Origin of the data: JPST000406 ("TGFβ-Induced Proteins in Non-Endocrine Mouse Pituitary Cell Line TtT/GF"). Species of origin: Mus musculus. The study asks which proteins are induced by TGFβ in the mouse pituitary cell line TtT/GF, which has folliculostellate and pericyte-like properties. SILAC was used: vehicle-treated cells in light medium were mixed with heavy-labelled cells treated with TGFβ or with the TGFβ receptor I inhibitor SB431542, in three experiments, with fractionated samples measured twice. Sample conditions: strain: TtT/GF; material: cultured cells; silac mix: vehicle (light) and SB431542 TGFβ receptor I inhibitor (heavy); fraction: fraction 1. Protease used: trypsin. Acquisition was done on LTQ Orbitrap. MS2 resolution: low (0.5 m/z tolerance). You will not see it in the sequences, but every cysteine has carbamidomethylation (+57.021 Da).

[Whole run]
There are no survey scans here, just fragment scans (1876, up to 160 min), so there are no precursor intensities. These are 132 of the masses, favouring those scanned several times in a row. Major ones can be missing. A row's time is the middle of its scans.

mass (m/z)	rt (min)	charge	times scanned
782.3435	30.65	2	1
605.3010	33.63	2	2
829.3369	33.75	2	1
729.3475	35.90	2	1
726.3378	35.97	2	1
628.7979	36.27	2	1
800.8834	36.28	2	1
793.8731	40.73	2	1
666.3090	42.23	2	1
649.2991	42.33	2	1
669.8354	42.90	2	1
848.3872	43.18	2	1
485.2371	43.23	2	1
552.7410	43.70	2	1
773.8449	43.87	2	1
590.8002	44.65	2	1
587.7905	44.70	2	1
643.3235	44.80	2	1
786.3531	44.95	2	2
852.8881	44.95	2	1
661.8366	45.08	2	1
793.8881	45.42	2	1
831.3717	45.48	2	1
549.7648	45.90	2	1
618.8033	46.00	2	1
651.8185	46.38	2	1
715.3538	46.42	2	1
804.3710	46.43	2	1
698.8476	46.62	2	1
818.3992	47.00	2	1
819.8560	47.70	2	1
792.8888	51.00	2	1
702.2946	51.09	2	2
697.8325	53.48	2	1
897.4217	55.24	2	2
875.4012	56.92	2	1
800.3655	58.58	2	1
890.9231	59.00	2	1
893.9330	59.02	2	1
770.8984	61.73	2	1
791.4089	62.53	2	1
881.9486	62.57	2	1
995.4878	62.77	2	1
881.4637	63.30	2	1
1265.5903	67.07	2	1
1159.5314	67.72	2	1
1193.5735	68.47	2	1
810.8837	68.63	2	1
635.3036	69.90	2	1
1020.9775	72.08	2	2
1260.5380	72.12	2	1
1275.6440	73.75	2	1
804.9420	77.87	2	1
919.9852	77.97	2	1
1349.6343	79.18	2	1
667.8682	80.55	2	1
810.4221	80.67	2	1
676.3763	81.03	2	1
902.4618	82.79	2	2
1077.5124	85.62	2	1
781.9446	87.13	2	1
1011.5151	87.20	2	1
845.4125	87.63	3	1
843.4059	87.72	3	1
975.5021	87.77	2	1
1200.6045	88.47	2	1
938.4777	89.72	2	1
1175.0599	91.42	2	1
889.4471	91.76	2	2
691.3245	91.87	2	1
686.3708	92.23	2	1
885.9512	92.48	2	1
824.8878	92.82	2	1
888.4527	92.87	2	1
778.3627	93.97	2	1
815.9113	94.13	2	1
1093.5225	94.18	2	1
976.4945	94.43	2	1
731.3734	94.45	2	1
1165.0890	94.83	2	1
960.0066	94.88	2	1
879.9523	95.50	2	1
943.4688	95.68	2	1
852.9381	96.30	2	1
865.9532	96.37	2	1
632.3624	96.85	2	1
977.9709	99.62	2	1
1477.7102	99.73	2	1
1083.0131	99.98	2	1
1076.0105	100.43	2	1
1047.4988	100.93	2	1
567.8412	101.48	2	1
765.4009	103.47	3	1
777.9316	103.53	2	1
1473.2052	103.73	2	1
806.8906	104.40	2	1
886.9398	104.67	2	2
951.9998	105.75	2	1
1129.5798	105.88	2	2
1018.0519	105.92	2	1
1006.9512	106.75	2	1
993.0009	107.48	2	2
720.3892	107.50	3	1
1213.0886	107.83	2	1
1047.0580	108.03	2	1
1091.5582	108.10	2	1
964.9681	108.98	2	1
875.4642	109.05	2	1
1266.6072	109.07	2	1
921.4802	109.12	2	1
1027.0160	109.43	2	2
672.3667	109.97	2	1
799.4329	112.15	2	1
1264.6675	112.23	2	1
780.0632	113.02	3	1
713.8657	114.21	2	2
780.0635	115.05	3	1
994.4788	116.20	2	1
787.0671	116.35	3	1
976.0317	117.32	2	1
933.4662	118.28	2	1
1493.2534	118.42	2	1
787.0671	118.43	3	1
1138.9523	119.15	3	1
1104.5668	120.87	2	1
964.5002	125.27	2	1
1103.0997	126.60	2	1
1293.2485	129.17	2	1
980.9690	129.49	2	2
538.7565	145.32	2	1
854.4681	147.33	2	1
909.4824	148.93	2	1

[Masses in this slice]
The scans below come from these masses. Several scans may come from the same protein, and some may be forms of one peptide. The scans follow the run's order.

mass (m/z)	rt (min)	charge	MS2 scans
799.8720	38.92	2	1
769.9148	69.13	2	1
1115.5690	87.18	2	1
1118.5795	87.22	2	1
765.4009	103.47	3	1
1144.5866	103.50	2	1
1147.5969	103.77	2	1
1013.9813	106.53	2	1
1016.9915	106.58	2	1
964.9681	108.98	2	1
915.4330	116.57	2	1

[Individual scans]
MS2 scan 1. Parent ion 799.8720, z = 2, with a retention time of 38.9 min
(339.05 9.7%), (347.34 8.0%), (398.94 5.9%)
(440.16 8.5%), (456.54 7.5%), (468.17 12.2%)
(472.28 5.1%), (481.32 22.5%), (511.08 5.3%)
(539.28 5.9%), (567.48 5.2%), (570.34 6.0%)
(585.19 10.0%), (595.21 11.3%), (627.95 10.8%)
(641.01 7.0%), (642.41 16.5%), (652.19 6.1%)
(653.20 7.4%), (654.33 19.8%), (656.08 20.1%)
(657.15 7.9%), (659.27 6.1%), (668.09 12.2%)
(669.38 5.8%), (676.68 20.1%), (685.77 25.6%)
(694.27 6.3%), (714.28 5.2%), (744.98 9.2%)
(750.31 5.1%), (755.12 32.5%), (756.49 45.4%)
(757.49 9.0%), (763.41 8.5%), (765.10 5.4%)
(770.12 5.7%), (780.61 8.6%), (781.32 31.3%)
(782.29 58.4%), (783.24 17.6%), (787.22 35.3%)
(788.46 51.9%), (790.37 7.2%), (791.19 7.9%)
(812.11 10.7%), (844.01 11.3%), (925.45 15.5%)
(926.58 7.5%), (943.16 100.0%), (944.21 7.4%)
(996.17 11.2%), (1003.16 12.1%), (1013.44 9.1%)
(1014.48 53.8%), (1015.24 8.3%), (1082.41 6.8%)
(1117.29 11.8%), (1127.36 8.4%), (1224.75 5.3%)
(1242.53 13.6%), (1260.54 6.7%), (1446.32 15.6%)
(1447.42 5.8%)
Marked peaks: y3+ 339.05, y4+ 468.17, y5+ 539.28, y6+ 654.33, y7+ 755.12, y8+ 812.11, y9+ 943.16, y10+ 1014.48, y11+ 1127.36, y12+ 1242.53, y13++ 685.77, y14++ 750.31, b5+ 585.19, b6+ 656.08, b7+ 787.22, b8+ 844.01, b12+ 1260.54, b14+ 1446.32, y10-H2O+ 996.17, y13-H2O++ 676.68, b7-NH3+ 770.12, b6+ M+1 657.15, y9+ M+1 944.21, b14+ M+1 1447.42
Peptide call: VEQDLAMGTDAEGEK[Label:13C(6)]
Est. probability: 99%
Next best: nothing close

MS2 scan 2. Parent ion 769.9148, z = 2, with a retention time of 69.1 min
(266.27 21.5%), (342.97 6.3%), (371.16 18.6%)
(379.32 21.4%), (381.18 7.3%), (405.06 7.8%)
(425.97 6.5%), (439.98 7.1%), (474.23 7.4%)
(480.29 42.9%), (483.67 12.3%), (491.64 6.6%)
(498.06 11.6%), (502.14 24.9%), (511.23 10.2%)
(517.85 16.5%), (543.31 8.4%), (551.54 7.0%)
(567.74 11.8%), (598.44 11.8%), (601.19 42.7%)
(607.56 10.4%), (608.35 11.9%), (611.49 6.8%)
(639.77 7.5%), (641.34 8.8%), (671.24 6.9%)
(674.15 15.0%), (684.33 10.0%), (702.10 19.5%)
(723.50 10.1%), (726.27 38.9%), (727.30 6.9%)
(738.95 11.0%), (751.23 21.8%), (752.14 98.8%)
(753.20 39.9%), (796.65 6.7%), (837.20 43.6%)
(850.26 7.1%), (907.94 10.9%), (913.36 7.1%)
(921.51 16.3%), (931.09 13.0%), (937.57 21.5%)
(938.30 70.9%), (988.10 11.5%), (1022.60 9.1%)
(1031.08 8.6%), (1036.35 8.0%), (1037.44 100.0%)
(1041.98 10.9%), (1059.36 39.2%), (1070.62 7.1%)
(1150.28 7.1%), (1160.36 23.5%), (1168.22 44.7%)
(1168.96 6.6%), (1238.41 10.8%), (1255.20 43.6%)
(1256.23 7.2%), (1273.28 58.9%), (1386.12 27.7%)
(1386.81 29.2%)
Marked peaks: y2+ 266.27, y3+ 379.32, y4+ 480.29, y6+ 608.35, y7+ 723.50, y8+ 837.20, y9+ 938.30, y10+ 1037.44, y11+ 1168.22, y12++ 641.34, b4+ 371.16, b5+ 502.14, b6+ 601.19, b7+ 702.10, b9+ 931.09, b10+ 988.10, b11+ 1059.36, b12+ 1160.36, b13+ 1273.28, b14+ 1386.81, b7-H2O+ 684.33, b9-H2O+ 913.36, a4+ 342.97, a5+ 474.23
Peptide call: DAALMVTNDGATILK[Label:13C(6)]
Est. probability: 99%
Next best: nothing close

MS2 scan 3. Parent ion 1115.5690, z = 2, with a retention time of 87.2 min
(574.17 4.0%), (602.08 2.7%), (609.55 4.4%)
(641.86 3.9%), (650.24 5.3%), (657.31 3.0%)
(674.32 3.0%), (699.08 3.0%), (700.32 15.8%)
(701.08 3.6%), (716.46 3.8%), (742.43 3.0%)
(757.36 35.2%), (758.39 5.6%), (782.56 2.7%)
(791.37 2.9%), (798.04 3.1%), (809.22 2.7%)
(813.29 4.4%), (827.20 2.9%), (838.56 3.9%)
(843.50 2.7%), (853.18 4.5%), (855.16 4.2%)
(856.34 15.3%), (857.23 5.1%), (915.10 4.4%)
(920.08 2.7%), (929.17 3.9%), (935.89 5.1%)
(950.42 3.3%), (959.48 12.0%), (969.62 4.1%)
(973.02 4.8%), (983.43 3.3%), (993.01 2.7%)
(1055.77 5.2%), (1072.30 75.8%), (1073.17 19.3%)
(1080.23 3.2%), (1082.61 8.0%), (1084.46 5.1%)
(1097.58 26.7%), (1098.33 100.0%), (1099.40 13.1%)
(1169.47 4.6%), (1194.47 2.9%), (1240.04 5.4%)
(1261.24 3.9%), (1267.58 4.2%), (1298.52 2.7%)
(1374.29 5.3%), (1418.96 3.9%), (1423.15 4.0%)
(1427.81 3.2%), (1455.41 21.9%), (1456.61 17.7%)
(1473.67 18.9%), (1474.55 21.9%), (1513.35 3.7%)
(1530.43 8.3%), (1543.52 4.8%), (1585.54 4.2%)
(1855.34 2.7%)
Marked peaks: y6+ 700.32, y7+ 757.36, y8+ 856.34, y10+ 1082.61, y11+ 1169.47, b15+ 1473.67, b16+ 1530.43, b15-H2O+ 1455.41, y7+ M+1 758.39, y8+ M+1 857.23
Peptide call: GGCEAIVDTGTSLLVGPVEEVK
Est. probability: 90%
Next best: nothing close

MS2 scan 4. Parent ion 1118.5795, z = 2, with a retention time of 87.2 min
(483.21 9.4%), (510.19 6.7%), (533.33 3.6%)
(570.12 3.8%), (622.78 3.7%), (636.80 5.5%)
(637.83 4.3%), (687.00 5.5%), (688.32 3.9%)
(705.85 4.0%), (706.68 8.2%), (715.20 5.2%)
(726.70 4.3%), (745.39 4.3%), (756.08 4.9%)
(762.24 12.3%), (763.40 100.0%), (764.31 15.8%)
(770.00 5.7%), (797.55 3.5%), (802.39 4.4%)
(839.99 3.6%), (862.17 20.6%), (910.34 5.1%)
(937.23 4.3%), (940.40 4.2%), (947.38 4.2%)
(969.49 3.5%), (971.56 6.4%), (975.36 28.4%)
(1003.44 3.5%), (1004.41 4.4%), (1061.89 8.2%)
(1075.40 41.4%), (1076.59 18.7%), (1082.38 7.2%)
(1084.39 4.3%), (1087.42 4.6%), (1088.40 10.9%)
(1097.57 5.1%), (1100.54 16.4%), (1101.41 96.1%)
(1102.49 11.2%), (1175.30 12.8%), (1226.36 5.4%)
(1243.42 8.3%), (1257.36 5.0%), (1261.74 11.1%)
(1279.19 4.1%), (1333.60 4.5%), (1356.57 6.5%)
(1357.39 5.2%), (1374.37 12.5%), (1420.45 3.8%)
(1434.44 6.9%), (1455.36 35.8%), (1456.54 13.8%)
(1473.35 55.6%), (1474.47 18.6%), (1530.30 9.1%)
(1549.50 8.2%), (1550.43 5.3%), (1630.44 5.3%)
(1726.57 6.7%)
Relative to scan 3, this peptide measures about 6.02 Da heavier. The peaks in common include that scan's b15+ and b16+. Shifted by that mass: scan 3's y7+ to 763.40, y8+ to 862.17, y10+ to 1088.40, y11+ to 1175.30.
Marked peaks: y4+ 510.19, y7+ 763.40, y8+ 862.17, y9+ 975.36, y10+ 1088.40, y11+ 1175.30, y13+ 1333.60, y14+ 1434.44, y15+ 1549.50, y20++ 1061.89, b7+ 687.00, b14+ 1374.37, b15+ 1473.35, b16+ 1530.30, b18+ 1726.57, b6-H2O+ 570.12, b13-H2O+ 1243.42, b14-H2O+ 1356.57, b15-H2O+ 1455.36, y7+ M+1 764.31, b14-H2O+ M+1 1357.39, b15-H2O+ M+1 1456.54, b15+ M+1 1474.47, y15+ M+1 1550.43
Peptide call: GGCEAIVDTGTSLLVGPVEEVK[Label:13C(6)]
Est. probability: 90%
Next best: nothing close

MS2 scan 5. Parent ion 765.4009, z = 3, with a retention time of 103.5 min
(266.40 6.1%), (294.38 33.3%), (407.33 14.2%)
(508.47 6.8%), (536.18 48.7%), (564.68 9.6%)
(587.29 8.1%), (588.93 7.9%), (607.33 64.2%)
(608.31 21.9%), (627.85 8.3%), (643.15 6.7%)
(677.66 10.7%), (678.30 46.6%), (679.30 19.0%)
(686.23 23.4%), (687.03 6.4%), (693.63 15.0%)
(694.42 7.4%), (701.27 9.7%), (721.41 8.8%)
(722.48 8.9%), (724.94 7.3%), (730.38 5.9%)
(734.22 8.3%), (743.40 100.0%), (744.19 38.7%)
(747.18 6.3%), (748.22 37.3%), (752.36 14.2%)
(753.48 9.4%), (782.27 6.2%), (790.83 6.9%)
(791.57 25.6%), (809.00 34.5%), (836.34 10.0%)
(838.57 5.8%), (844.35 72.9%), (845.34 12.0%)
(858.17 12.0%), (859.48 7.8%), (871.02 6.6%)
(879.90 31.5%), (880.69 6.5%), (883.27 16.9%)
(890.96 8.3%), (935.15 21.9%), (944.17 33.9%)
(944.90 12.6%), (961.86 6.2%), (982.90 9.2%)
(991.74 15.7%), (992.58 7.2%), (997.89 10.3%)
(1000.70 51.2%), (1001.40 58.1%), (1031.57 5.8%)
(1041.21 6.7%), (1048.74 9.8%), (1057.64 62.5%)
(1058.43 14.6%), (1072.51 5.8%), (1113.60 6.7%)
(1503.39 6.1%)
Marked peaks: y2+ 294.38, y3+ 407.33, y4+ 536.18, y5+ 607.33, y6+ 678.30, y7+ 791.57, y9+ 991.74, b5+ 587.29, b6+ 686.23, b7+ 743.40, b8+ 858.17, b15++ 752.36, b16++ 809.00, b17++ 844.35, b18++ 879.90, b19++ 944.17, b20++ 1001.40, b21++ 1057.64, b18-H2O++ 871.02, b21-H2O++ 1048.74, y5+ M+1 608.31, y6+ M+1 679.30, b6+ M+1 687.03, y9+ M+1 992.58
Peptide call: VQDDEVGDGTTSVTVLAAELLR[Label:13C(6)]
Est. probability: 99%
Next best: nothing close

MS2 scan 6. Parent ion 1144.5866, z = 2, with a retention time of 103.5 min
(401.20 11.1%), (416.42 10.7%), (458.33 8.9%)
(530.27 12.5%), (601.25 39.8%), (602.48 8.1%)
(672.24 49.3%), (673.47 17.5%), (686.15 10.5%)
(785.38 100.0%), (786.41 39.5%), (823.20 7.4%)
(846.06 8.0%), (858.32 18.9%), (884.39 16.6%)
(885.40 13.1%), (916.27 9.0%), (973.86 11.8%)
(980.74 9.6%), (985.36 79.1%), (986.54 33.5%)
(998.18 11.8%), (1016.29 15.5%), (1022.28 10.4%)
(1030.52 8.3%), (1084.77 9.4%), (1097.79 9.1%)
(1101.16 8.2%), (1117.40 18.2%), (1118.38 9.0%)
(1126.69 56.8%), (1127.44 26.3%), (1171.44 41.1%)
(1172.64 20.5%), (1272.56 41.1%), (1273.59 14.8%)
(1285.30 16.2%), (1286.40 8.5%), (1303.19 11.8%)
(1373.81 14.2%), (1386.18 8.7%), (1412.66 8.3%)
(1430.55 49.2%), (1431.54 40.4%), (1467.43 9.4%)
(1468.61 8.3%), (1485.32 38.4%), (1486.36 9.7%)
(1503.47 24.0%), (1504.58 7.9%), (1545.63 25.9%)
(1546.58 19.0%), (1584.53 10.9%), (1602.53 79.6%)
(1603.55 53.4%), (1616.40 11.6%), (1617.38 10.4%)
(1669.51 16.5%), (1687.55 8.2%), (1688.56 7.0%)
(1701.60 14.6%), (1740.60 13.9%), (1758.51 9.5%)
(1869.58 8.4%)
Against scan 5, the neutral mass is about 6.02 Da lighter. Recurring here: scan 5's b6+ and b8+. Shifted by that mass: that scan's y3+ to 401.20, y4+ to 530.27, y5+ to 601.25, y6+ to 672.24, y7+ to 785.38.
Marked peaks: y3+ 401.20, y4+ 530.27, y5+ 601.25, y6+ 672.24, y7+ 785.38, y8+ 884.39, y9+ 985.36, y11+ 1171.44, y12+ 1272.56, y13+ 1373.81, y14+ 1430.55, y15+ 1545.63, y16+ 1602.53, y17+ 1701.60, b6+ 686.15, b8+ 858.32, b10+ 1016.29, b11+ 1117.40, b13+ 1303.19, b15+ 1503.47, b16+ 1616.40, b17+ 1687.55, b18+ 1758.51, y14-H2O+ 1412.66, b10-H2O+ 998.18, b13-H2O+ 1285.30, b17-H2O+ 1669.51, b18-H2O+ 1740.60, b19-H2O+ 1869.58, y7+ M+1 786.41, y9+ M+1 986.54, b11+ M+1 1118.38, y12+ M+1 1273.59, y14+ M+1 1431.54, b15+ M+1 1504.58, y15+ M+1 1546.58, y16+ M+1 1603.55, b16+ M+1 1617.38, b17+ M+1 1688.56
Peptide call: VQDDEVGDGTTSVTVLAAELLR
Est. probability: 99%
Next best: nothing close

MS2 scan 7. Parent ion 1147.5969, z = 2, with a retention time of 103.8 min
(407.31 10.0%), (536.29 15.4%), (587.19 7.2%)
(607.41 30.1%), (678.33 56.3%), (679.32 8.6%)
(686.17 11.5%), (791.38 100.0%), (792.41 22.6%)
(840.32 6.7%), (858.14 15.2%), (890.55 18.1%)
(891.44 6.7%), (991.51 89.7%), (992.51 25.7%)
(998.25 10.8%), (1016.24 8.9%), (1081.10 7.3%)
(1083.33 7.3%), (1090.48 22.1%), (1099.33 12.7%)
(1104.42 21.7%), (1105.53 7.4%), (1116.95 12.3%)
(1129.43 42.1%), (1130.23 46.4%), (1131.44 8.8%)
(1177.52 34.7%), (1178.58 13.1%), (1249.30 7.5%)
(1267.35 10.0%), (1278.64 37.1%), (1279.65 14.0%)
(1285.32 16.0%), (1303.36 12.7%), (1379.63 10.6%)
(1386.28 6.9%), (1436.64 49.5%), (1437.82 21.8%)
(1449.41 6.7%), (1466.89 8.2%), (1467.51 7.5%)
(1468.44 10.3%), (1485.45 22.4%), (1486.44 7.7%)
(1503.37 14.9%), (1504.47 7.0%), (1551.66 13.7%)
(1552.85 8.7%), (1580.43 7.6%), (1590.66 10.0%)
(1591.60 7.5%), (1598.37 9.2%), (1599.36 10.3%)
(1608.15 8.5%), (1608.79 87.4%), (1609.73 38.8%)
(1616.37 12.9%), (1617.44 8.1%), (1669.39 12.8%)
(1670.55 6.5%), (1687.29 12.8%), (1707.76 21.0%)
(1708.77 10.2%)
The same neutral mass as scan 5, in a different charge state and at about the same time. The peaks in common include scan 5's b6+, b8+, y3+, y4+, y5+, y6+, y7+ and y9+.
Marked peaks: y3+ 407.31, y4+ 536.29, y5+ 607.41, y6+ 678.33, y7+ 791.38, y8+ 890.55, y9+ 991.51, y10+ 1090.48, y11+ 1177.52, y12+ 1278.64, y13+ 1379.63, y14+ 1436.64, y15+ 1551.66, y16+ 1608.79, y17+ 1707.76, b5+ 587.19, b6+ 686.17, b8+ 858.14, b10+ 1016.24, b13+ 1303.36, b15+ 1503.37, y16-H2O+ 1590.66, b8-H2O+ 840.32, b10-H2O+ 998.25, b11-H2O+ 1099.33, b13-H2O+ 1285.32, b14-H2O+ 1386.28, b15-H2O+ 1485.45, y6+ M+1 679.32, y7+ M+1 792.41, y8+ M+1 891.44, y9+ M+1 992.51, y11+ M+1 1178.58, y12+ M+1 1279.65, y14+ M+1 1437.82, b15+ M+1 1504.47, y15+ M+1 1552.85, y16-H2O+ M+1 1591.60, y16+ M+1 1609.73, y17+ M+1 1708.77
Peptide call: VQDDEVGDGTTSVTVLAAELLR[Label:13C(6)]
Est. probability: 99%
Next best: nothing close

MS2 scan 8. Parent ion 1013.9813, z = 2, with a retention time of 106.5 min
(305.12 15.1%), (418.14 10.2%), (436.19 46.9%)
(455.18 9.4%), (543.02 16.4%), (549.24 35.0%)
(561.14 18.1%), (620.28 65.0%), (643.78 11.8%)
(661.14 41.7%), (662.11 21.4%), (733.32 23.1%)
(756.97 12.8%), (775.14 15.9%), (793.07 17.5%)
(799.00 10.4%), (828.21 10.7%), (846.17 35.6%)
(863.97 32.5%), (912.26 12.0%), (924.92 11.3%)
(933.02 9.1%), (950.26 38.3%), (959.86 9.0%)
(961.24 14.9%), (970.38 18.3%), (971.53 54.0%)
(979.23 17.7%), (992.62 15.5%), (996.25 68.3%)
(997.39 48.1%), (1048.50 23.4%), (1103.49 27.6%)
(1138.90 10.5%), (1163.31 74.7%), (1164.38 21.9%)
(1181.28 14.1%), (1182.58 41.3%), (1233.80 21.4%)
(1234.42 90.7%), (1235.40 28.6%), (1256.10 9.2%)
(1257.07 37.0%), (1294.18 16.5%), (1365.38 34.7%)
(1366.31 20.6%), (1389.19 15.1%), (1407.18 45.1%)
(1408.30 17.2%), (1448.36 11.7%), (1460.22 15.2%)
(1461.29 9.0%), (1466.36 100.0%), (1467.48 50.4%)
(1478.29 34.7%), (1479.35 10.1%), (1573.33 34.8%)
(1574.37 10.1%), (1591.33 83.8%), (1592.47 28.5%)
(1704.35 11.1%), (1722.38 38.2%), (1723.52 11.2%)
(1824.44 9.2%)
Marked peaks: y4+ 436.19, y5+ 549.24, y6+ 620.28, y8+ 846.17, y9+ 961.24, y10+ 1048.50, y11+ 1163.31, y12+ 1234.42, y13+ 1365.38, y14+ 1466.36, b5+ 561.14, b7+ 793.07, b8+ 863.97, b9+ 979.23, b11+ 1181.28, b12+ 1294.18, b13+ 1407.18, b14+ 1478.29, b15+ 1591.33, b16+ 1722.38, y8-H2O+ 828.21, y14-H2O+ 1448.36, b5-H2O+ 543.02, b6-H2O+ 643.78, b7-H2O+ 775.14, b13-H2O+ 1389.19, b14-H2O+ 1460.22, b15-H2O+ 1573.33, b16-H2O+ 1704.35, y11+ M+1 1164.38, y12+ M+1 1235.40, y13+ M+1 1366.31, b13+ M+1 1408.30, b14-H2O+ M+1 1461.29, y14+ M+1 1467.48, b14+ M+1 1479.35, b15-H2O+ M+1 1574.37, b15+ M+1 1592.47, b16+ M+1 1723.52
Peptide call: ADCTITMADSDLLALMTGK
Est. probability: 99%
Next best: nothing close

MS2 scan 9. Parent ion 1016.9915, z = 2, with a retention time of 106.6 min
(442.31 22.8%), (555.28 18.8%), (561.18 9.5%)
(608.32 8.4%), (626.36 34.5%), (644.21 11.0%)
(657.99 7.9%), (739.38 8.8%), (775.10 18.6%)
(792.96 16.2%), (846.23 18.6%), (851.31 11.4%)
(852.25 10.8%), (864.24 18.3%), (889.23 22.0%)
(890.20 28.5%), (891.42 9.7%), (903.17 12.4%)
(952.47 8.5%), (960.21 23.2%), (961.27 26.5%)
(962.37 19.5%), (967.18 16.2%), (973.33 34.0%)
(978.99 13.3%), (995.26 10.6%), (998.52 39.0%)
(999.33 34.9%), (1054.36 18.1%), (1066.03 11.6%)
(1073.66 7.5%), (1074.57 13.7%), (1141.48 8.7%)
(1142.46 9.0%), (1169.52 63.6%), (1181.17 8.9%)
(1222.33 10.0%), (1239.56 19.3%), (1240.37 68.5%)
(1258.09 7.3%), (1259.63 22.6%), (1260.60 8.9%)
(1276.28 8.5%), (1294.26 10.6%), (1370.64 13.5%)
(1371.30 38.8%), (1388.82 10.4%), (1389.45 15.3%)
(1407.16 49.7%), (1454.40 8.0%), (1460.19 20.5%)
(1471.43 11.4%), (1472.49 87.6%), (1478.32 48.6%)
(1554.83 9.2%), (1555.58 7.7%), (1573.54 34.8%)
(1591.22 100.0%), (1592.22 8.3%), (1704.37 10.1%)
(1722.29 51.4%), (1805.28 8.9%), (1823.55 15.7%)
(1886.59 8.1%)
Compared with scan 8, the neutral mass is about 6.02 Da heavier. The peaks in common include scan 8's b7+, b8+, b9+, b11+, b12+, b13+, b14+ and b16+. Shifted by that mass: that scan's y5+ to 555.28, y6+ to 626.36, y9+ to 967.18, y10+ to 1054.36, y11+ to 1169.52.
Marked peaks: y5+ 555.28, y6+ 626.36, y7+ 739.38, y9+ 967.18, y10+ 1054.36, y11+ 1169.52, y12+ 1240.37, y13+ 1371.30, y14+ 1472.49, b5+ 561.18, b7+ 792.96, b8+ 864.24, b9+ 978.99, b10+ 1066.03, b11+ 1181.17, b12+ 1294.26, b13+ 1407.16, b14+ 1478.32, b16+ 1722.29, b17+ 1823.55, y12-H2O+ 1222.33, y14-H2O+ 1454.40, b6-H2O+ 644.21, b7-H2O+ 775.10, b8-H2O+ 846.23, b9-H2O+ 961.27, b12-H2O+ 1276.28, b13-H2O+ 1389.45, b15-H2O+ 1573.54, b9-H2O+ M+1 962.37
Peptide call: ADCTITMADSDLLALMTGK[Label:13C(6)]
Est. probability: 99%
Next best: nothing close

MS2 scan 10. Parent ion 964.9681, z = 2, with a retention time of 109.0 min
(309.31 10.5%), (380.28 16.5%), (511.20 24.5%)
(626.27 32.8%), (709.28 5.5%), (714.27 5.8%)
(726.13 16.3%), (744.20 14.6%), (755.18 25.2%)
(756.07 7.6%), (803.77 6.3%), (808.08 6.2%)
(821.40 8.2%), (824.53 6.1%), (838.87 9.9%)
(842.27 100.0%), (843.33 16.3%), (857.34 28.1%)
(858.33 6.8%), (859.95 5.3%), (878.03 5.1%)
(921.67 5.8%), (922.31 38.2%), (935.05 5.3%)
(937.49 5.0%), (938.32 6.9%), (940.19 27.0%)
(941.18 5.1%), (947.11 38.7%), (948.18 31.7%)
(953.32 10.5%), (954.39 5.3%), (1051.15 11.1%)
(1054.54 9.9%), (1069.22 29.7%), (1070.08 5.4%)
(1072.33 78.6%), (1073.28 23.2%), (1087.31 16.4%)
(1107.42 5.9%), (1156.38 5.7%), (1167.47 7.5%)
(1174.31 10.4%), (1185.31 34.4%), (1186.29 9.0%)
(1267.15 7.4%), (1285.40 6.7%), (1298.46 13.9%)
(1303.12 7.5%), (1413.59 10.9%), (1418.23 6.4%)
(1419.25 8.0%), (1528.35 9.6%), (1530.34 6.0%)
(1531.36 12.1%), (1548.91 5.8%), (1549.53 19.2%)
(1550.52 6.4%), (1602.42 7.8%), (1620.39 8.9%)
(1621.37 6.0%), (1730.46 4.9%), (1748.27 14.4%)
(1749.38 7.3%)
Marked peaks: y3+ 380.28, y4+ 511.20, y5+ 626.27, y6+ 755.18, y7+ 842.27, y9+ 1072.33, y10+ 1185.31, y11+ 1298.46, y12+ 1413.59, y14++ 821.40, y15++ 878.03, b7+ 744.20, b8+ 857.34, b10+ 1087.31, b14+ 1549.53, y8-H2O+ 953.32, y10-H2O+ 1167.47, b7-H2O+ 726.13, b11-H2O+ 1156.38, b12-H2O+ 1285.40, y6+ M+1 756.07, y7+ M+1 843.33, b8+ M+1 858.33, y8-H2O+ M+1 954.39, y9+ M+1 1073.28, y10+ M+1 1186.29, b14+ M+1 1550.52
Peptide call: SSLLDDLLTESEDMAQR[Label:13C(6)]
Est. probability: 99%
Next best: nothing close

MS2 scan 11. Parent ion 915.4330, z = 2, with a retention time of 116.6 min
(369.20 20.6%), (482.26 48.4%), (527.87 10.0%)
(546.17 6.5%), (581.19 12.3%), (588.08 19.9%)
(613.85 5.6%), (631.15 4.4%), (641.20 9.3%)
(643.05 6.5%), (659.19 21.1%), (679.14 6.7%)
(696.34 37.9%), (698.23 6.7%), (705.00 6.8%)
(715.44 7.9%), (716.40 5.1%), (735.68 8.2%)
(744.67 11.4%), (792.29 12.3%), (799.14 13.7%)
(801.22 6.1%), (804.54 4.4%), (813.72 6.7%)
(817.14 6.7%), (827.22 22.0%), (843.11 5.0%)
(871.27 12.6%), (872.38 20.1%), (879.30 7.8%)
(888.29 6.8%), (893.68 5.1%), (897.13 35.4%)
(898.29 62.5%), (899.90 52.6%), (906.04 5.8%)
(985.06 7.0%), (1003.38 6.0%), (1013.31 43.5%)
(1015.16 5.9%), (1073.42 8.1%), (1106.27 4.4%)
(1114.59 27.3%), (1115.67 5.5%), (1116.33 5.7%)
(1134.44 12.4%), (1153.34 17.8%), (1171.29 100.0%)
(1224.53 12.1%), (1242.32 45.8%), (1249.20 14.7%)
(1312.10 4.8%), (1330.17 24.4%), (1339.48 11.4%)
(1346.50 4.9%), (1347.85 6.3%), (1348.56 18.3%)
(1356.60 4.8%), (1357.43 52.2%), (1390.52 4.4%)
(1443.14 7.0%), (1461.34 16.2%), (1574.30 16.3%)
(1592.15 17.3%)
Marked peaks: y3+ 369.20, y4+ 482.26, y5+ 581.19, y6+ 696.34, y7+ 827.22, y8+ 898.29, y9+ 1013.31, y10+ 1114.59, y11+ 1171.29, y12+ 1242.32, y13+ 1357.43, y14++ 744.67, y15++ 801.22, b5+ 588.08, b6+ 659.19, b8+ 817.14, b10+ 1003.38, b11+ 1134.44, b12+ 1249.20, b13+ 1348.56, b14+ 1461.34, y11-H2O+ 1153.34, y12-H2O+ 1224.53, y13-H2O+ 1339.48, y14-H2O++ 735.68, y15-H2O++ 792.29, b6-H2O+ 641.20, b7-H2O+ 698.23, b8-H2O+ 799.14, b11-H2O+ 1116.33, a6+ 631.15, a11+ 1106.27, y10+ M+1 1115.67
Peptide call: LDLMDAGTDAMDVLMGR[Label:13C(6)]
Est. probability: 99%
Next best: nothing close

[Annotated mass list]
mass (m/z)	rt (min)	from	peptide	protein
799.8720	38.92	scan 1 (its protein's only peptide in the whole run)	VEQDLAMGTDAEGEK[Label:13C(6)]	Stxbp1 (rests on one peptide)
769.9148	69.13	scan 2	DAALMVTNDGATILK[Label:13C(6)]	Cct2
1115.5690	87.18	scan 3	GGCEAIVDTGTSLLVGPVEEVK	Ctsd
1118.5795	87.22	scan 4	GGCEAIVDTGTSLLVGPVEEVK[Label:13C(6)]	Ctsd
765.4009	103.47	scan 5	VQDDEVGDGTTSVTVLAAELLR[Label:13C(6)]	Cct2
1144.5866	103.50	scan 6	VQDDEVGDGTTSVTVLAAELLR	Cct2
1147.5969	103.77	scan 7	VQDDEVGDGTTSVTVLAAELLR[Label:13C(6)]	Cct2
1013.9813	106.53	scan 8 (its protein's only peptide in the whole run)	ADCTITMADSDLLALMTGK	Scp2 (rests on one peptide)
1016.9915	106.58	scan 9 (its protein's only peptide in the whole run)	ADCTITMADSDLLALMTGK[Label:13C(6)]	Scp2 (rests on one peptide)
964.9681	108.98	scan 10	SSLLDDLLTESEDMAQR[Label:13C(6)]	Dnm1l
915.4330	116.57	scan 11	LDLMDAGTDAMDVLMGR[Label:13C(6)]	Dnm1l

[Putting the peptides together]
- Scans 2, 5, 6 and 7: 2 peptides of T-complex protein 1 subunit beta (Cct2, P80314). These scans cover residues 58-72 and 90-111 of its 535 residues.
- Scans 10 and 11: 2 peptides of Dynamin-1-like protein (Dnm1l, Q8K1M6). These scans cover residues 217-233 and 693-709 of its 736 residues.